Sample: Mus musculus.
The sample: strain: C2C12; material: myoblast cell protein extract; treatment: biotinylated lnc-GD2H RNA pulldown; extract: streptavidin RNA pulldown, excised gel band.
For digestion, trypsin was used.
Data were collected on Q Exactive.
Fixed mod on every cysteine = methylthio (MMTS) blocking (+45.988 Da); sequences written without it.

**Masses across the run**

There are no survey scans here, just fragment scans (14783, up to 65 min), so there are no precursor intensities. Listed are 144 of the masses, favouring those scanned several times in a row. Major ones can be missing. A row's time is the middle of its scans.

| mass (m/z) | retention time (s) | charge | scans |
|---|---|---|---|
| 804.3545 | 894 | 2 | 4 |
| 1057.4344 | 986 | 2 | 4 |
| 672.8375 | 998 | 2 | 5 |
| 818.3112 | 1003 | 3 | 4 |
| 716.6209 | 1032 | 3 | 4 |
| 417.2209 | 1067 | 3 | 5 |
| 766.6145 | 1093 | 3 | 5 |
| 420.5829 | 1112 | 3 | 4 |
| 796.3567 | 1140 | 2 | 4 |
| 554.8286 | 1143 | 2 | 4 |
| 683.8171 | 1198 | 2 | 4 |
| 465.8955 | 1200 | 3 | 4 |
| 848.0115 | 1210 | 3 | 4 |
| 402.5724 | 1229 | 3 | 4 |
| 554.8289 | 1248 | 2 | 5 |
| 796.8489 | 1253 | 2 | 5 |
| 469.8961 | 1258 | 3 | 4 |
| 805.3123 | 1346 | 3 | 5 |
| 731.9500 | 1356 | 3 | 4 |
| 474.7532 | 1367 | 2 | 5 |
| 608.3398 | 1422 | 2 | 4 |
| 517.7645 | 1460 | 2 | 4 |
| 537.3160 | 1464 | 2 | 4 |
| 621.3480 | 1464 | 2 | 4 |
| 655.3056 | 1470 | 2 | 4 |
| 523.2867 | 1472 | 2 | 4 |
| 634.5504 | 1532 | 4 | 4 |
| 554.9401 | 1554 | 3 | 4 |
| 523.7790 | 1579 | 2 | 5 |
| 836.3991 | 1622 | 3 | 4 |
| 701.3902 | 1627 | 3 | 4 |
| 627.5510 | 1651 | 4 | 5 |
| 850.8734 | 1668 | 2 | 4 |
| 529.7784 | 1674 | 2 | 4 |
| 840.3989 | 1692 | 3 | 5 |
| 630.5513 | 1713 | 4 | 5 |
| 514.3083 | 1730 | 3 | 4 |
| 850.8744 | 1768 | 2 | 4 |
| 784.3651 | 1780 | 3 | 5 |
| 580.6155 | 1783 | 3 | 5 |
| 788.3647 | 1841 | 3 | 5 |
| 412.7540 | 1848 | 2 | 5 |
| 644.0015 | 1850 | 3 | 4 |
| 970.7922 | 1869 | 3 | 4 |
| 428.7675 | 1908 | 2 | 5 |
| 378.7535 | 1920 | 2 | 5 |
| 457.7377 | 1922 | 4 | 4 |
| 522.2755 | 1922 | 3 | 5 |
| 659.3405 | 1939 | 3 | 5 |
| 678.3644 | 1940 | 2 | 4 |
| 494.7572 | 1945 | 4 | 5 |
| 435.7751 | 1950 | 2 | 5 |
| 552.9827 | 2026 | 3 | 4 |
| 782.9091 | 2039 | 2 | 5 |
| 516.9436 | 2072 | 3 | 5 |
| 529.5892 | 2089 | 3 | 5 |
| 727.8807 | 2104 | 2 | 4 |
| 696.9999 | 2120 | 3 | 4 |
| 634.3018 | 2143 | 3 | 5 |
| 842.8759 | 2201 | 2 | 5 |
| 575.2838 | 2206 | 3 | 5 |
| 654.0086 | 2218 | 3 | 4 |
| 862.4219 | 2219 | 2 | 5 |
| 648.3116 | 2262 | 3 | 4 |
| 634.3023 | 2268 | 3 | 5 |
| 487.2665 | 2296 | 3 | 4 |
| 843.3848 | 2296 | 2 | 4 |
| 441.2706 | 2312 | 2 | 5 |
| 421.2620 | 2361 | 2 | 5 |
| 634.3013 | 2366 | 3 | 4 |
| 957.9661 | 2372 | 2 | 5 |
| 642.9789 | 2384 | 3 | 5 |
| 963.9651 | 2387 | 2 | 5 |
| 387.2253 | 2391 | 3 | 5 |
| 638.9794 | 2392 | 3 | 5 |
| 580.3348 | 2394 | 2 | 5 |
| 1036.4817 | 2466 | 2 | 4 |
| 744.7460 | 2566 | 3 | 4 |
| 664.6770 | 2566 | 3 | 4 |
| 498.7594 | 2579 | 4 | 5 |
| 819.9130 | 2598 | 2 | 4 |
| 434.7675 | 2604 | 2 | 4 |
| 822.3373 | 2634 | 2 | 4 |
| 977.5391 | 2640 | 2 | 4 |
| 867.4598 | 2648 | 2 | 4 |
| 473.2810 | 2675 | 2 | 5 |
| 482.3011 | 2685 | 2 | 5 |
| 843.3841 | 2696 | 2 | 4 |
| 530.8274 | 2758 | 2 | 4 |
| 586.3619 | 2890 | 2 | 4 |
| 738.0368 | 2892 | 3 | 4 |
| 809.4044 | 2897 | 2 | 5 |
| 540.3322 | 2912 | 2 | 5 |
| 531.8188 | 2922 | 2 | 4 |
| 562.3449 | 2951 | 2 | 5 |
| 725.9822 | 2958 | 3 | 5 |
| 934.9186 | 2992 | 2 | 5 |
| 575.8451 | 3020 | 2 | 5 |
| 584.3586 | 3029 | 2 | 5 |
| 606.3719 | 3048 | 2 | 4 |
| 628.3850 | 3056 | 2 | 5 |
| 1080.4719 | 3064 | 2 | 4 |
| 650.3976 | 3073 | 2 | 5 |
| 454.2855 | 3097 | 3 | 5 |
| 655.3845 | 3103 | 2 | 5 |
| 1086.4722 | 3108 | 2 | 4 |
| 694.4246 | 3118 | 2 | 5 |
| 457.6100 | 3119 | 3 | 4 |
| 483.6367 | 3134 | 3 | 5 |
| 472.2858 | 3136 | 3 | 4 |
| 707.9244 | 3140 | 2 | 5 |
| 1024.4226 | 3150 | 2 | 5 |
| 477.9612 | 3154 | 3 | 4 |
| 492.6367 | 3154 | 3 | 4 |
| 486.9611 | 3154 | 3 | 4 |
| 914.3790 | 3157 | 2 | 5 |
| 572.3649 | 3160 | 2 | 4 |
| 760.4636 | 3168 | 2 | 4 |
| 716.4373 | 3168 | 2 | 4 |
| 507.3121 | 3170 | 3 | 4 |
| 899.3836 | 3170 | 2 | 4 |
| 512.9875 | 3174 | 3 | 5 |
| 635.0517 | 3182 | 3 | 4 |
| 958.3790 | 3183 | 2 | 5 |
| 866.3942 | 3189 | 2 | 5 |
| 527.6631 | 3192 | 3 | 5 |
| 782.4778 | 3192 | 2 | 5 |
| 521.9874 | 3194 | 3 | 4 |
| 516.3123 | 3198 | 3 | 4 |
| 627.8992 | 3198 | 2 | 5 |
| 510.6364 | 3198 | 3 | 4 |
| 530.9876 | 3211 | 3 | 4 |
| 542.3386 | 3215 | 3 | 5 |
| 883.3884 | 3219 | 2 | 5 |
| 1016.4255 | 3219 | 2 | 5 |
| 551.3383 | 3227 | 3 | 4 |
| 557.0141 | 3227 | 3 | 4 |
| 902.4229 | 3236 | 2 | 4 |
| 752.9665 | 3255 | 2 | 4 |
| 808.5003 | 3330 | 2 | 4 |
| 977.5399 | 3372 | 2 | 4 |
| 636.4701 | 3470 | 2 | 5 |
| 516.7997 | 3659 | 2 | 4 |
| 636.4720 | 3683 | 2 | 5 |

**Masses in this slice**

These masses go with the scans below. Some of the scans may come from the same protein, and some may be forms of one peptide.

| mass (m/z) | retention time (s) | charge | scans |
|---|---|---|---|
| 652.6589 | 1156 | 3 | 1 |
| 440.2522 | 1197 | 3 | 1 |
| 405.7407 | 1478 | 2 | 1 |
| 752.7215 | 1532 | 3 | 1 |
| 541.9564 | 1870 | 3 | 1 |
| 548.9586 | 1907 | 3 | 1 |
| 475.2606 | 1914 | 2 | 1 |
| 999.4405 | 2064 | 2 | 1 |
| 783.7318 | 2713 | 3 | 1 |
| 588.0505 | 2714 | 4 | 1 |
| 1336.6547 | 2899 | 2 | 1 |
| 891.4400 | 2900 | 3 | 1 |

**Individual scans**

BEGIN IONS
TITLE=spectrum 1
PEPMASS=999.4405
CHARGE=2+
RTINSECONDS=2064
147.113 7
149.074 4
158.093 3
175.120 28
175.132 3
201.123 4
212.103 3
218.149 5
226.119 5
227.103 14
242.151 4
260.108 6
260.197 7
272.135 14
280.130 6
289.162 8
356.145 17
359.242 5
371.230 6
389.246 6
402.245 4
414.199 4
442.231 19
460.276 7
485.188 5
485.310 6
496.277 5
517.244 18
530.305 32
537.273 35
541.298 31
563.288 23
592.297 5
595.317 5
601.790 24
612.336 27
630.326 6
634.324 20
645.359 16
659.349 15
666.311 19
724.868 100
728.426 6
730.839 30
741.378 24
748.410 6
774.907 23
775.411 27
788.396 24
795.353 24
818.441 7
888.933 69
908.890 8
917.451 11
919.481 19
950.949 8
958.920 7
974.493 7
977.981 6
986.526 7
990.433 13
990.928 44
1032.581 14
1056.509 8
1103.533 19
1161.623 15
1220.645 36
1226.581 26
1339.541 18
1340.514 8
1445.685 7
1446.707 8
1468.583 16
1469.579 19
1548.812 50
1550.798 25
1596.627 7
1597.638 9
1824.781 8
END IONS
Ranking:
1) [Gln->pyro-Glu]-QAPEEEEEREEEQLNR (99%)
Protein: pre-rRNA 2'-O-ribose RNA methyltransferase FTSJ3 (Ftsj3, Q9DBE9)
Assigned peaks: {"y1": 175.120, "y2": 289.162, "y3": 402.245, "y4": 530.305, "y5": 659.349, "y6": 788.396, "y8++": 537.273, "y9++": 601.790, "y10++": 666.311, "y11++": 730.839, "y12++": 795.353, "b3": 280.130, "b11": 1339.541, "b12": 1468.583, "b13": 1596.627, "y1-NH3": 158.093, "y2-NH3": 272.135, "y8-NH3": 1056.509, "precursor-H2O++": 990.433, "precursor-NH3++": 990.928, "internal PEE": 356.145, "internal PEEE": 485.188, "b12 13C": 1469.579, "b13 13C": 1597.638}

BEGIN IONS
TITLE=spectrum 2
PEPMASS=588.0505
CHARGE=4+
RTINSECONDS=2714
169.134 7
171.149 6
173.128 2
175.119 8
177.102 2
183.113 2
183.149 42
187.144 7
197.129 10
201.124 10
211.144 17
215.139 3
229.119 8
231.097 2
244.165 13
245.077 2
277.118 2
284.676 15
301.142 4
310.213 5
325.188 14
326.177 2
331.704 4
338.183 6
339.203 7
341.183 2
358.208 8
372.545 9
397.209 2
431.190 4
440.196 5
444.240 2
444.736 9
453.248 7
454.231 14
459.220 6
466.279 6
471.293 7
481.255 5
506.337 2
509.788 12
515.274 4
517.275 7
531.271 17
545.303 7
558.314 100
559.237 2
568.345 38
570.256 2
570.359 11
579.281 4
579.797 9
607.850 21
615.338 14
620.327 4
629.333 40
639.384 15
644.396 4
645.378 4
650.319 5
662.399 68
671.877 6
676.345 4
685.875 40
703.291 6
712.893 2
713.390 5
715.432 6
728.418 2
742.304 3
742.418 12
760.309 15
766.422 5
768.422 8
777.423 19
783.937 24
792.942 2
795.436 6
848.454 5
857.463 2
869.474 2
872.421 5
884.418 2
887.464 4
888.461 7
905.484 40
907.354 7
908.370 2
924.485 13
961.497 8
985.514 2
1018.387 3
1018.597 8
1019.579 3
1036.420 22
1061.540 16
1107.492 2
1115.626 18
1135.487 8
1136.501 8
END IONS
Ranking:
1) GSKADEDGFEVVPIQDPVKYR (99%)
Protein: pre-rRNA 2'-O-ribose RNA methyltransferase FTSJ3 (Ftsj3, Q9DBE9)
Assigned peaks: {"y1": 175.119, "y2": 338.183, "y3": 466.279, "y5": 662.399, "y5++": 331.704, "y6": 777.423, "y7": 905.484, "y7++": 453.248, "y8++": 509.788, "y9": 1115.626, "y9++": 558.314, "y9+++": 372.545, "y10++": 607.850, "y13++": 795.436, "b5": 459.220, "b7": 703.291, "b8": 760.309, "b10": 1036.420, "b11": 1135.487, "y5-NH3": 645.378, "y7-H2O": 887.464, "y7-NH3": 888.461, "y7-H2O++": 444.240, "y7-NH3++": 444.736, "y12-H2O++": 712.893, "y12-NH3++": 713.390, "b6-H2O": 570.256, "b8-H2O": 742.304, "b11-H2O++": 559.237, "b17-NH3++": 884.418, "a11": 1107.492, "internal VP-CO": 169.134, "internal PI-CO": 183.149, "internal VP": 197.129, "internal EV-CO": 201.124, "internal PI": 211.144, "internal EV": 229.119, "internal DE": 245.077, "internal FE": 277.118, "internal VPI": 310.213, "internal PIQ": 339.203, "internal PIQD": 454.231}

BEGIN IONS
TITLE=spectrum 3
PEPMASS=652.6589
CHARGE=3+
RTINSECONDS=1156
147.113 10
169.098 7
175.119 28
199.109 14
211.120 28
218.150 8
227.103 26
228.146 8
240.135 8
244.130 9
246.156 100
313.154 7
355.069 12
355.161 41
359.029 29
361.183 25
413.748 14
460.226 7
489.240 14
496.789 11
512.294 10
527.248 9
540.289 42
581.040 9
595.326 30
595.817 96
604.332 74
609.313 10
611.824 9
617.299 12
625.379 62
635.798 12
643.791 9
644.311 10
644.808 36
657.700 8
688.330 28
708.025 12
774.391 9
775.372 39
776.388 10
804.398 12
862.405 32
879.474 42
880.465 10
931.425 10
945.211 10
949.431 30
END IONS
Ranking:
1) ARPSQLPEQSSSAQQN[Deamidated]AR (99%)
Protein: Isoform 2 of Kinesin-like protein KIF2A (Kif2a, P28740-2)
Assigned peaks: {"y1": 175.119, "y2": 246.156, "y3": 361.183, "y4": 489.240, "y5": 617.299, "y6": 688.330, "y7": 775.372, "y8": 862.405, "y9": 949.431, "b2": 228.146, "b5": 540.289, "b8": 879.474, "y9-H2O": 931.425, "y12-NH3++": 643.791, "b2-NH3": 211.120, "a5": 512.294, "internal PE-CO": 199.109, "internal PE": 227.103, "internal PEQ": 355.161}

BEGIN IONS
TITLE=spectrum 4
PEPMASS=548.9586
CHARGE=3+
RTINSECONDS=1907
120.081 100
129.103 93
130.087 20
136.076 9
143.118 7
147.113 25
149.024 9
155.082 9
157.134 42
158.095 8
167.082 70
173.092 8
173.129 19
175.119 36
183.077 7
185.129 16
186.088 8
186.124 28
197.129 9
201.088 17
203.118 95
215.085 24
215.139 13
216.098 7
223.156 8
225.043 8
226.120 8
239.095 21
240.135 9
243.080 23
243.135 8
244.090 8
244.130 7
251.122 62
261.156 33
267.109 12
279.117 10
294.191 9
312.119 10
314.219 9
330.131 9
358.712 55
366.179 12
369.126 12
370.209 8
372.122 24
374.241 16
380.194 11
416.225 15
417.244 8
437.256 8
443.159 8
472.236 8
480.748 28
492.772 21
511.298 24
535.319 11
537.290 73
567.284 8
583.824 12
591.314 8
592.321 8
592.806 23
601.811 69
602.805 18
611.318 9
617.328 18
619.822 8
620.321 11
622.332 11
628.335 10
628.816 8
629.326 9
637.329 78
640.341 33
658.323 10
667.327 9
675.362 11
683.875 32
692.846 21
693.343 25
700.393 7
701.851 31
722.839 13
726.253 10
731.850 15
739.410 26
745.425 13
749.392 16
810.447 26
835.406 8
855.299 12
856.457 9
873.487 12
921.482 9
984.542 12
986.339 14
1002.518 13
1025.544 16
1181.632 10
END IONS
Ranking:
1) FMGKGVSQAVEHINK (99%)
Protein: Alpha-enolase (Eno1, P17182)
Assigned peaks: {"y1": 147.113, "y2": 261.156, "y3": 374.241, "y4": 511.298, "y5": 640.341, "y6": 739.410, "y6++": 370.209, "y7": 810.447, "y9": 1025.544, "y11": 1181.632, "y11++": 591.314, "y13++": 683.875, "y14++": 749.392, "b2": 279.117, "b6": 620.321, "b8": 835.406, "b13++": 692.846, "y1-H2O": 129.103, "y1-NH3": 130.087, "y2-NH3": 244.130, "y5-H2O": 622.332, "y8-NH3": 921.482, "y13-NH3++": 675.362, "a2": 251.122, "internal VEH": 366.179, "internal EHI": 380.194, "imm F": 120.081, "b13++ 13C": 693.343}

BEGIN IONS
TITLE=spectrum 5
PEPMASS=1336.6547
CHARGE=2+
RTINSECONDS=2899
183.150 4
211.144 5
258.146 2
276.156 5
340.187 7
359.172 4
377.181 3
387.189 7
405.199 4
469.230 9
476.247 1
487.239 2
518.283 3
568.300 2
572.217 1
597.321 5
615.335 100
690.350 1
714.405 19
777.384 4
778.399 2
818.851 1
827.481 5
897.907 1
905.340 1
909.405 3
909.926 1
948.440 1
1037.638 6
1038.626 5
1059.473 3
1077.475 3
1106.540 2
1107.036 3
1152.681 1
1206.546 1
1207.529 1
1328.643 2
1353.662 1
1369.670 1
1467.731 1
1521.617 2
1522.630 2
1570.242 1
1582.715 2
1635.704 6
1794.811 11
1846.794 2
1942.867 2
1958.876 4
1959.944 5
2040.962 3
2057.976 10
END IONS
Ranking:
1) FTQVDDNKEEEGENPLLVPLEEK (99%)
Protein: pre-rRNA 2'-O-ribose RNA methyltransferase FTSJ3 (Ftsj3, Q9DBE9)
Assigned peaks: {"y2": 276.156, "y3": 405.199, "y4": 518.283, "y5": 615.335, "y6": 714.405, "y7": 827.481, "y9": 1037.638, "b3": 377.181, "b4": 476.247, "b8": 948.440, "b9": 1077.475, "b10": 1206.546, "b13": 1521.617, "b14": 1635.704, "b17": 1958.876, "b18": 2057.976, "y2-H2O": 258.146, "y3-H2O": 387.189, "y5-H2O": 597.321, "b3-H2O": 359.172, "b9-H2O": 1059.473, "b18-NH3": 2040.962, "internal PL-CO": 183.150, "internal PL": 211.144, "internal PLE": 340.187, "internal PLEE": 469.230, "b13 13C": 1522.630}

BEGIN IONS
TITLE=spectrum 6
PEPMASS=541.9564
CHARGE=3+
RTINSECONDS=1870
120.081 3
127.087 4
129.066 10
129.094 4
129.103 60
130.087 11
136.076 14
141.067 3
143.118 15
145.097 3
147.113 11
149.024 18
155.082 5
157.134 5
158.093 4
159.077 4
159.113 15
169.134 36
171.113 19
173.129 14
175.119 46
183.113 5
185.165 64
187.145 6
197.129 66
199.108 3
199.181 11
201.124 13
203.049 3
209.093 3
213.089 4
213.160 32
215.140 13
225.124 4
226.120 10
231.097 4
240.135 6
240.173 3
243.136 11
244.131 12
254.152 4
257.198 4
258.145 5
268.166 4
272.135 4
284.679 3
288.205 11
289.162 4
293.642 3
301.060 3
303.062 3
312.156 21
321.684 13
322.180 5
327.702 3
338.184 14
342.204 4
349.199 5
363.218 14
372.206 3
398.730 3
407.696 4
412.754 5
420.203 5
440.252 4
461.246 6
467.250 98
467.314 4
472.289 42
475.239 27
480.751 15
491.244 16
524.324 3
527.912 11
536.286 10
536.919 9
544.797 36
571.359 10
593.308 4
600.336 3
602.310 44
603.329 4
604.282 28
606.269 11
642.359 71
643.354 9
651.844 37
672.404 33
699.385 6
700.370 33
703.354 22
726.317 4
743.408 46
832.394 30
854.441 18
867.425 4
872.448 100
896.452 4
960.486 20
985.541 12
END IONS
Ranking:
1) [Gln->pyro-Glu]-QLPVDKKEVEHYR (99%)
Protein: pre-rRNA 2'-O-ribose RNA methyltransferase FTSJ3 (Ftsj3, Q9DBE9)
Assigned peaks: {"y1": 175.119, "y2": 338.184, "y3": 475.239, "y4": 604.282, "y5": 703.354, "y6": 832.394, "y7": 960.486, "y7++": 480.751, "y8++": 544.797, "y9++": 602.310, "y10++": 651.844, "y11++": 700.370, "y11+++": 467.250, "b2": 225.124, "b3": 322.180, "y1-NH3": 158.093, "y4-H2O++": 293.642, "y6-H2O++": 407.696, "y9-H2O++": 593.308, "a2": 197.129, "precursor-NH3+++": 536.286, "internal PVD": 312.156, "internal PVDK": 440.252, "imm Y": 136.076}
Apparently also in the isolation window: VLETPQEIR/2 at m/z 542.80, with b2 213.160, y2 288.205, b3 342.204, y5 642.359, y6 743.408, y7 872.448

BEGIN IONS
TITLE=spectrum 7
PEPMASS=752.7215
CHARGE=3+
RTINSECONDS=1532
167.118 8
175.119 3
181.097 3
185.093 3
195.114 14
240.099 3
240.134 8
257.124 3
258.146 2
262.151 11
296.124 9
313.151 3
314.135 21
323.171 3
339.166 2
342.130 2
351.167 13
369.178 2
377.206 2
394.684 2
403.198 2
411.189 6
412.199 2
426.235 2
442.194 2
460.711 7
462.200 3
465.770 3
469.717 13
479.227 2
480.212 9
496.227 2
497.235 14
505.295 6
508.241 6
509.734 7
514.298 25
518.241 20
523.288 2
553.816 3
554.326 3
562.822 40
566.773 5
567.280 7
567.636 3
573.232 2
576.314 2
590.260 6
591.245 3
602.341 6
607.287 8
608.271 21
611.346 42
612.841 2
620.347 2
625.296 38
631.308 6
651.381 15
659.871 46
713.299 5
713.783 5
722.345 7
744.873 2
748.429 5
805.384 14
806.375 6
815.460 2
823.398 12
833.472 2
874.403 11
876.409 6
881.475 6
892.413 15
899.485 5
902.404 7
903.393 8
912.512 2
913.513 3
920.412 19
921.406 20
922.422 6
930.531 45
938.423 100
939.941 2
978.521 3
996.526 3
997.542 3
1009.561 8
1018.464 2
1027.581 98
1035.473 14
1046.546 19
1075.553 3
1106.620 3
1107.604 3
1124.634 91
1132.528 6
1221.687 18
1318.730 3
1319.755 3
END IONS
Ranking:
1) [Gln->pyro-Glu]-QKEQQPTDPPPPPTNLKTEK (99%)
Protein: pre-rRNA 2'-O-ribose RNA methyltransferase FTSJ3 (Ftsj3, Q9DBE9)
Assigned peaks: {"y3": 377.206, "y4": 505.295, "y7": 833.472, "y8": 930.531, "y8++": 465.770, "y9": 1027.581, "y9++": 514.298, "y10": 1124.634, "y10++": 562.822, "y11": 1221.687, "y11++": 611.346, "y12": 1318.730, "y12++": 659.871, "b2": 240.134, "b3": 369.178, "b3++": 185.093, "b4": 497.235, "b5": 625.296, "b5++": 313.151, "b6": 722.345, "b7": 823.398, "b7++": 412.199, "b8": 938.423, "b8++": 469.717, "b9": 1035.473, "b9++": 518.241, "b10": 1132.528, "b10++": 566.773, "y2-H2O": 258.146, "y7-H2O": 815.460, "y8-H2O": 912.512, "y8-NH3": 913.513, "y9-H2O": 1009.561, "y10-H2O": 1106.620, "y10-NH3": 1107.604, "y10-H2O++": 553.816, "y11-H2O++": 602.341, "b3-H2O": 351.167, "b4-H2O": 479.227, "b4-NH3": 480.212, "b5-H2O": 607.287, "b5-NH3": 608.271, "b7-H2O": 805.384, "b7-NH3": 806.375, "b7-H2O++": 403.198, "b8-H2O": 920.412, "b8-NH3": 921.406, "b8-H2O++": 460.711, "b9-NH3": 1018.464, "b9-NH3++": 509.734, "internal PP-CO": 167.118, "internal PP": 195.114, "internal QQ": 257.124, "internal PTD-H2O": 296.124, "internal PTD": 314.135, "internal PTDP": 411.189, "internal PTNL": 426.235, "internal QPTD": 442.194, "internal PTDPP": 508.241, "internal PPTNL": 523.288, "internal PPTNLK": 651.381, "b10++ 13C": 567.280}

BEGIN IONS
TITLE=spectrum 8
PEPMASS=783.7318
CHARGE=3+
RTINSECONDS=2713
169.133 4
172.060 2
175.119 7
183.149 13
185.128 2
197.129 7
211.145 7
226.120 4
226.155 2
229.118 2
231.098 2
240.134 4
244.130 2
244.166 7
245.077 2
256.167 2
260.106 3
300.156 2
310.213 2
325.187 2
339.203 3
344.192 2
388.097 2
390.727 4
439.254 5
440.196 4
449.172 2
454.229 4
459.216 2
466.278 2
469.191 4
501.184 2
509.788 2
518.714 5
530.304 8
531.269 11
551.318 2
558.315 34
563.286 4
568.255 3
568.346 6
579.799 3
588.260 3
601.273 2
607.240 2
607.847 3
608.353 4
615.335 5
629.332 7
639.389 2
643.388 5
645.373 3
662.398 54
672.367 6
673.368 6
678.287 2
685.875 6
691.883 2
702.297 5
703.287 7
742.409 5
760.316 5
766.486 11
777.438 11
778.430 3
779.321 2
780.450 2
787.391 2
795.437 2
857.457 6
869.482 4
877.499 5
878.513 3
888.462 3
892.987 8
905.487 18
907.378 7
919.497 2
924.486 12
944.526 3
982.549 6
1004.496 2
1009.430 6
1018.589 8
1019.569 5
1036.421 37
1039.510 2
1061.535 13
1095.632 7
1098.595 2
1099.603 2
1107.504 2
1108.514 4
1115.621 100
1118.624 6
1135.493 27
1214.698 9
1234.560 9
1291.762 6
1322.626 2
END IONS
The same neutral mass as scan 2, at another charge and at about the same time. Shared peaks include scan 2's y3, y5, y7, y8++, y9, y9++, y10++ and y13++.
Ranking:
1) GSKADEDGFEVVPIQDPVKYR (99%)
Protein: pre-rRNA 2'-O-ribose RNA methyltransferase FTSJ3 (Ftsj3, Q9DBE9)
Assigned peaks: {"y1": 175.119, "y3": 466.278, "y5": 662.398, "y7": 905.487, "y8++": 509.788, "y9": 1115.621, "y9++": 558.315, "y10": 1214.698, "y10++": 607.847, "y13++": 795.437, "b4": 344.192, "b5": 459.216, "b6": 588.260, "b7": 703.287, "b8": 760.316, "b9": 907.378, "b10": 1036.421, "b10++": 518.714, "b11": 1135.493, "b11++": 568.255, "b12": 1234.560, "y5-NH3": 645.373, "y7-NH3": 888.462, "y9-NH3": 1098.595, "internal VP-CO": 169.133, "internal PI-CO": 183.149, "internal VP": 197.129, "internal PI": 211.145, "internal EV": 229.118, "internal DE": 245.077, "internal VPI": 310.213, "internal PIQ": 339.203, "internal PIQD": 454.229, "y10++ 13C": 608.353, "y9-NH3 13C": 1099.603}

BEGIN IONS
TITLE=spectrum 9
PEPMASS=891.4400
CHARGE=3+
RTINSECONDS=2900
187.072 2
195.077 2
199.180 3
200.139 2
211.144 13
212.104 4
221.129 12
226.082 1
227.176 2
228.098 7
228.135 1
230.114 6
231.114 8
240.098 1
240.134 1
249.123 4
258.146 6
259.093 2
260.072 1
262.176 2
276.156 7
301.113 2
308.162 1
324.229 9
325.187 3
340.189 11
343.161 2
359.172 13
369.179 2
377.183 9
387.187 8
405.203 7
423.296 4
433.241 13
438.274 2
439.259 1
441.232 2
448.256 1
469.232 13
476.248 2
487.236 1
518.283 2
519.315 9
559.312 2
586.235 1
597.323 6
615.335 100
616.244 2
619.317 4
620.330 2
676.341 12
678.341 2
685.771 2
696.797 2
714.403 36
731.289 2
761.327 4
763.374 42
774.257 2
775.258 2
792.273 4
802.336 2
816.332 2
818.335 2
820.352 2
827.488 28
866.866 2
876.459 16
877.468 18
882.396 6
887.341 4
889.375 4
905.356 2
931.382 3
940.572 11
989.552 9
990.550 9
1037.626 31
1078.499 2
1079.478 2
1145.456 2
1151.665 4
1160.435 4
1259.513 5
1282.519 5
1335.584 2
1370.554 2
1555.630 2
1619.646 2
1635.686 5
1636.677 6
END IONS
Same neutral mass as scan 5, in a different charge state and at about the same time. Shared peaks include that scan's b14, y2, y3, y4, y5, y6, y7 and y9.
Ranking:
1) FTQVDDNKEEEGENPLLVPLEEK (99%)
Protein: pre-rRNA 2'-O-ribose RNA methyltransferase FTSJ3 (Ftsj3, Q9DBE9)
Assigned peaks: {"y2": 276.156, "y3": 405.203, "y4": 518.283, "y5": 615.335, "y6": 714.403, "y7": 827.488, "y8": 940.572, "y9": 1037.626, "y9++": 519.315, "y10": 1151.665, "b2": 249.123, "b3": 377.183, "b4": 476.248, "b7": 820.352, "b11": 1335.584, "b12++": 696.797, "b13++": 761.327, "b14": 1635.686, "b14++": 818.335, "b15++": 866.866, "y2-H2O": 258.146, "y3-H2O": 387.187, "y5-H2O": 597.323, "b2-H2O": 231.114, "b3-H2O": 359.172, "b7-H2O": 802.336, "a2": 221.129, "a4": 448.256, "internal EG": 187.072, "internal LL-CO": 199.180, "internal QV-CO": 200.139, "internal PL": 211.144, "internal NP": 212.104, "internal LL": 227.176, "internal QV": 228.135, "internal TQ": 230.114, "internal EE": 259.093, "internal GEN": 301.113, "internal PLL": 324.229, "internal NPL": 325.187, "internal PLE": 340.189, "internal QVD": 343.161, "internal PLLV": 423.296, "internal NPLL": 438.274, "internal PLEE": 469.232, "b14 13C": 1636.677}

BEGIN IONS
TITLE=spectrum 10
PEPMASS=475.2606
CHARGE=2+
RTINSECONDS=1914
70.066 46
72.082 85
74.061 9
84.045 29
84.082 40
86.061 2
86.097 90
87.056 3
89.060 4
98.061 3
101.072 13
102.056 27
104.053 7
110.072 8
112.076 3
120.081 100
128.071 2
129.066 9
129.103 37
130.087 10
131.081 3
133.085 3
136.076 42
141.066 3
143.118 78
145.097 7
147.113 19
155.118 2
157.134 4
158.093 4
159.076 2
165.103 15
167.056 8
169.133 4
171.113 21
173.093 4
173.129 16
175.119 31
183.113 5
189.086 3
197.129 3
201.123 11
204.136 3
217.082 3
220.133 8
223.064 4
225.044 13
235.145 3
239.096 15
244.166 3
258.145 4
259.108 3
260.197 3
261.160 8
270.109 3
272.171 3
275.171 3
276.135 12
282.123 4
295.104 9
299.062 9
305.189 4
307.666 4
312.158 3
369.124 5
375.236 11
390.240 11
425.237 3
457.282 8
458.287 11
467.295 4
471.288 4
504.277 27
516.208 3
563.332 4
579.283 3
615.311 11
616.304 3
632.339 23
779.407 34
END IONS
Ranking:
1) AVFQESIR (98%)
Protein: Isoform 2 of Kinesin-like protein KIF2A (Kif2a, P28740-2) (or a close relative)
Assigned peaks: {"y1": 175.119, "y3": 375.236, "y4": 504.277, "y5": 632.339, "y6": 779.407, "b2": 171.113, "y1-NH3": 158.093, "y5-NH3": 615.311, "y5-H2O++": 307.666, "a2": 143.118, "internal SI-CO": 173.129, "internal SI-H2O": 183.113, "internal ES-CO": 189.086, "internal SI": 201.123, "internal ES": 217.082, "internal FQ": 276.135, "imm V": 72.082, "imm E-H2O": 84.045, "imm L/I": 86.097, "imm Q": 101.072, "imm E": 102.056, "imm F": 120.081}

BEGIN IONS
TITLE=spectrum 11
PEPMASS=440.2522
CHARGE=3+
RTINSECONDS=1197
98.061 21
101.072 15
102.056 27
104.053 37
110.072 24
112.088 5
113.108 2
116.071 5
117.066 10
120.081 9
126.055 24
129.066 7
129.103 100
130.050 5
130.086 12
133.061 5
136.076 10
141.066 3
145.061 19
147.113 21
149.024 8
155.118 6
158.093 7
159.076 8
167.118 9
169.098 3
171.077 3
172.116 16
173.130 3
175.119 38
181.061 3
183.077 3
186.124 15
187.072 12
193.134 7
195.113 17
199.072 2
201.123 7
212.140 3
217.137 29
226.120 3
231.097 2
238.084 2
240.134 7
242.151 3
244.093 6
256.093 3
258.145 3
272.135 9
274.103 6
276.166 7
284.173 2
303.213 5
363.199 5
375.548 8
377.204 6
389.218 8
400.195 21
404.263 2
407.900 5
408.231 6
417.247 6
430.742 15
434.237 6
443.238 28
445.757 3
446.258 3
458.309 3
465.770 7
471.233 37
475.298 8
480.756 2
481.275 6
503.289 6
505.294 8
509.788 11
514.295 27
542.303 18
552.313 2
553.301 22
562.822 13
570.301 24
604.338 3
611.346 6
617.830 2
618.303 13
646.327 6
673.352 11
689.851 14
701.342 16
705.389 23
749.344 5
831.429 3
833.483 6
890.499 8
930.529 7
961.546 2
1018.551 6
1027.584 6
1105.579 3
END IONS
Against scan 7, the neutral mass is about 937.41 Da lighter. Recurring here: scan 7's y4, y7, y8, y8++, y9, y9++, y10++ and y11++. Moved by the same mass: scan 7's b10 to 195.113 (b2 here).
Ranking:
1) PPPPPTNLKTEK (99%)
Protein: pre-rRNA 2'-O-ribose RNA methyltransferase FTSJ3 (Ftsj3, Q9DBE9)
Assigned peaks: {"y1": 147.113, "y3": 377.204, "y4": 505.294, "y7": 833.483, "y7++": 417.247, "y8": 930.529, "y8++": 465.770, "y9": 1027.584, "y9++": 514.295, "y10++": 562.822, "y10+++": 375.548, "y11++": 611.346, "y11+++": 407.900, "b2": 195.113, "b4": 389.218, "y1-H2O": 129.103, "y1-NH3": 130.086, "y2-H2O": 258.145, "y7-H2O++": 408.231, "a2": 167.118, "imm E": 102.056}

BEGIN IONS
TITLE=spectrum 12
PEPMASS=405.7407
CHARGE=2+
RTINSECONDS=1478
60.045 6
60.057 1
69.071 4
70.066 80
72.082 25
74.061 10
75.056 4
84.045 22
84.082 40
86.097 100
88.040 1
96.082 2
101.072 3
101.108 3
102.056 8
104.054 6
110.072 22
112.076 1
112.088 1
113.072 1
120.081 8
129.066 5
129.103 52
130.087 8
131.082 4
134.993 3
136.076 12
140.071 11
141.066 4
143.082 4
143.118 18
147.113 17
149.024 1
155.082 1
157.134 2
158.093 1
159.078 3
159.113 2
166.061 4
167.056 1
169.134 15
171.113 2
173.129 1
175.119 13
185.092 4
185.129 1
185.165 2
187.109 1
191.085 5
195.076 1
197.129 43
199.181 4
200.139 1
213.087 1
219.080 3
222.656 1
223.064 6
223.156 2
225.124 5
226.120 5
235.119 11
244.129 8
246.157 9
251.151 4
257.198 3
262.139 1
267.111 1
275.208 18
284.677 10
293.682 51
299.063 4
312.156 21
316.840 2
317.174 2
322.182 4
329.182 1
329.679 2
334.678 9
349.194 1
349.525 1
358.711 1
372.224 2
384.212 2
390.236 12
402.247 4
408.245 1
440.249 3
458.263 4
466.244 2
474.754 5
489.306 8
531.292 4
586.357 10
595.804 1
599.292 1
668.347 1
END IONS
Ranking:
1) [Gln->pyro-Glu]-QLPVDKK (99%)
Protein: pre-rRNA 2'-O-ribose RNA methyltransferase FTSJ3 (Ftsj3, Q9DBE9)
Assigned peaks: {"y1": 147.113, "y2": 275.208, "y3": 390.236, "y4": 489.306, "y5": 586.357, "y5++": 293.682, "b2": 225.124, "y1-H2O": 129.103, "y1-NH3": 130.087, "y2-H2O": 257.198, "y3-H2O": 372.224, "y5-H2O++": 284.677, "a1": 84.045, "a2": 197.129, "internal DK": 244.129, "internal PVD": 312.156, "internal PVDK": 440.249, "imm P": 70.066, "imm V": 72.082, "imm K-NH3": 84.082, "imm L/I": 86.097, "imm D": 88.040, "imm Q": 101.072, "imm K": 101.108}

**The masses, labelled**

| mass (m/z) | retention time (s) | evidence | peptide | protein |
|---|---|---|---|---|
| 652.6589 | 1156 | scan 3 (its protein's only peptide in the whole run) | ARPSQLPEQSSSAQQN[Deamidated]AR | Kif2a (rests on one peptide) |
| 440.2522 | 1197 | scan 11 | PPPPPTNLKTEK | Ftsj3 |
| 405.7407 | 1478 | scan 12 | [Gln->pyro-Glu]-QLPVDKK | Ftsj3 |
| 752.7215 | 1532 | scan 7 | [Gln->pyro-Glu]-QKEQQPTDPPPPPTNLKTEK | Ftsj3 |
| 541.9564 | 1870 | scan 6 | [Gln->pyro-Glu]-QLPVDKKEVEHYR | Ftsj3 |
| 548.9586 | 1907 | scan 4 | FMGKGVSQAVEHINK | Eno1 |
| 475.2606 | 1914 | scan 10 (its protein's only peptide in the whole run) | AVFQESIR | Kif2a (or a close relative) (rests on one peptide) |
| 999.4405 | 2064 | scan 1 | [Gln->pyro-Glu]-QAPEEEEEREEEQLNR | Ftsj3 |
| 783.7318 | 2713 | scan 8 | GSKADEDGFEVVPIQDPVKYR | Ftsj3 |
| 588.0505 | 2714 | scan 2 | GSKADEDGFEVVPIQDPVKYR | Ftsj3 |
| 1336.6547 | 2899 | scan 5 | FTQVDDNKEEEGENPLLVPLEEK | Ftsj3 |
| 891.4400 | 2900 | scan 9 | FTQVDDNKEEEGENPLLVPLEEK | Ftsj3 |

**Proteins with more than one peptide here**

- Scans 1, 2, 5, 6, 7, 8, 9, 11 and 12: 7 peptides of pre-rRNA 2'-O-ribose RNA methyltransferase FTSJ3 (Ftsj3, Q9DBE9). These scans cover residues 353-368, 492-514, 555-574, 632-652 and 707-719 of its 838 residues.
- Scans 3 and 10: 2 peptides of Isoform 2 of Kinesin-like protein KIF2A (Kif2a, P28740-2). These scans cover residues 90-107 and 583-590 of its 659 residues. 1 of the peptides could also come from a close relative.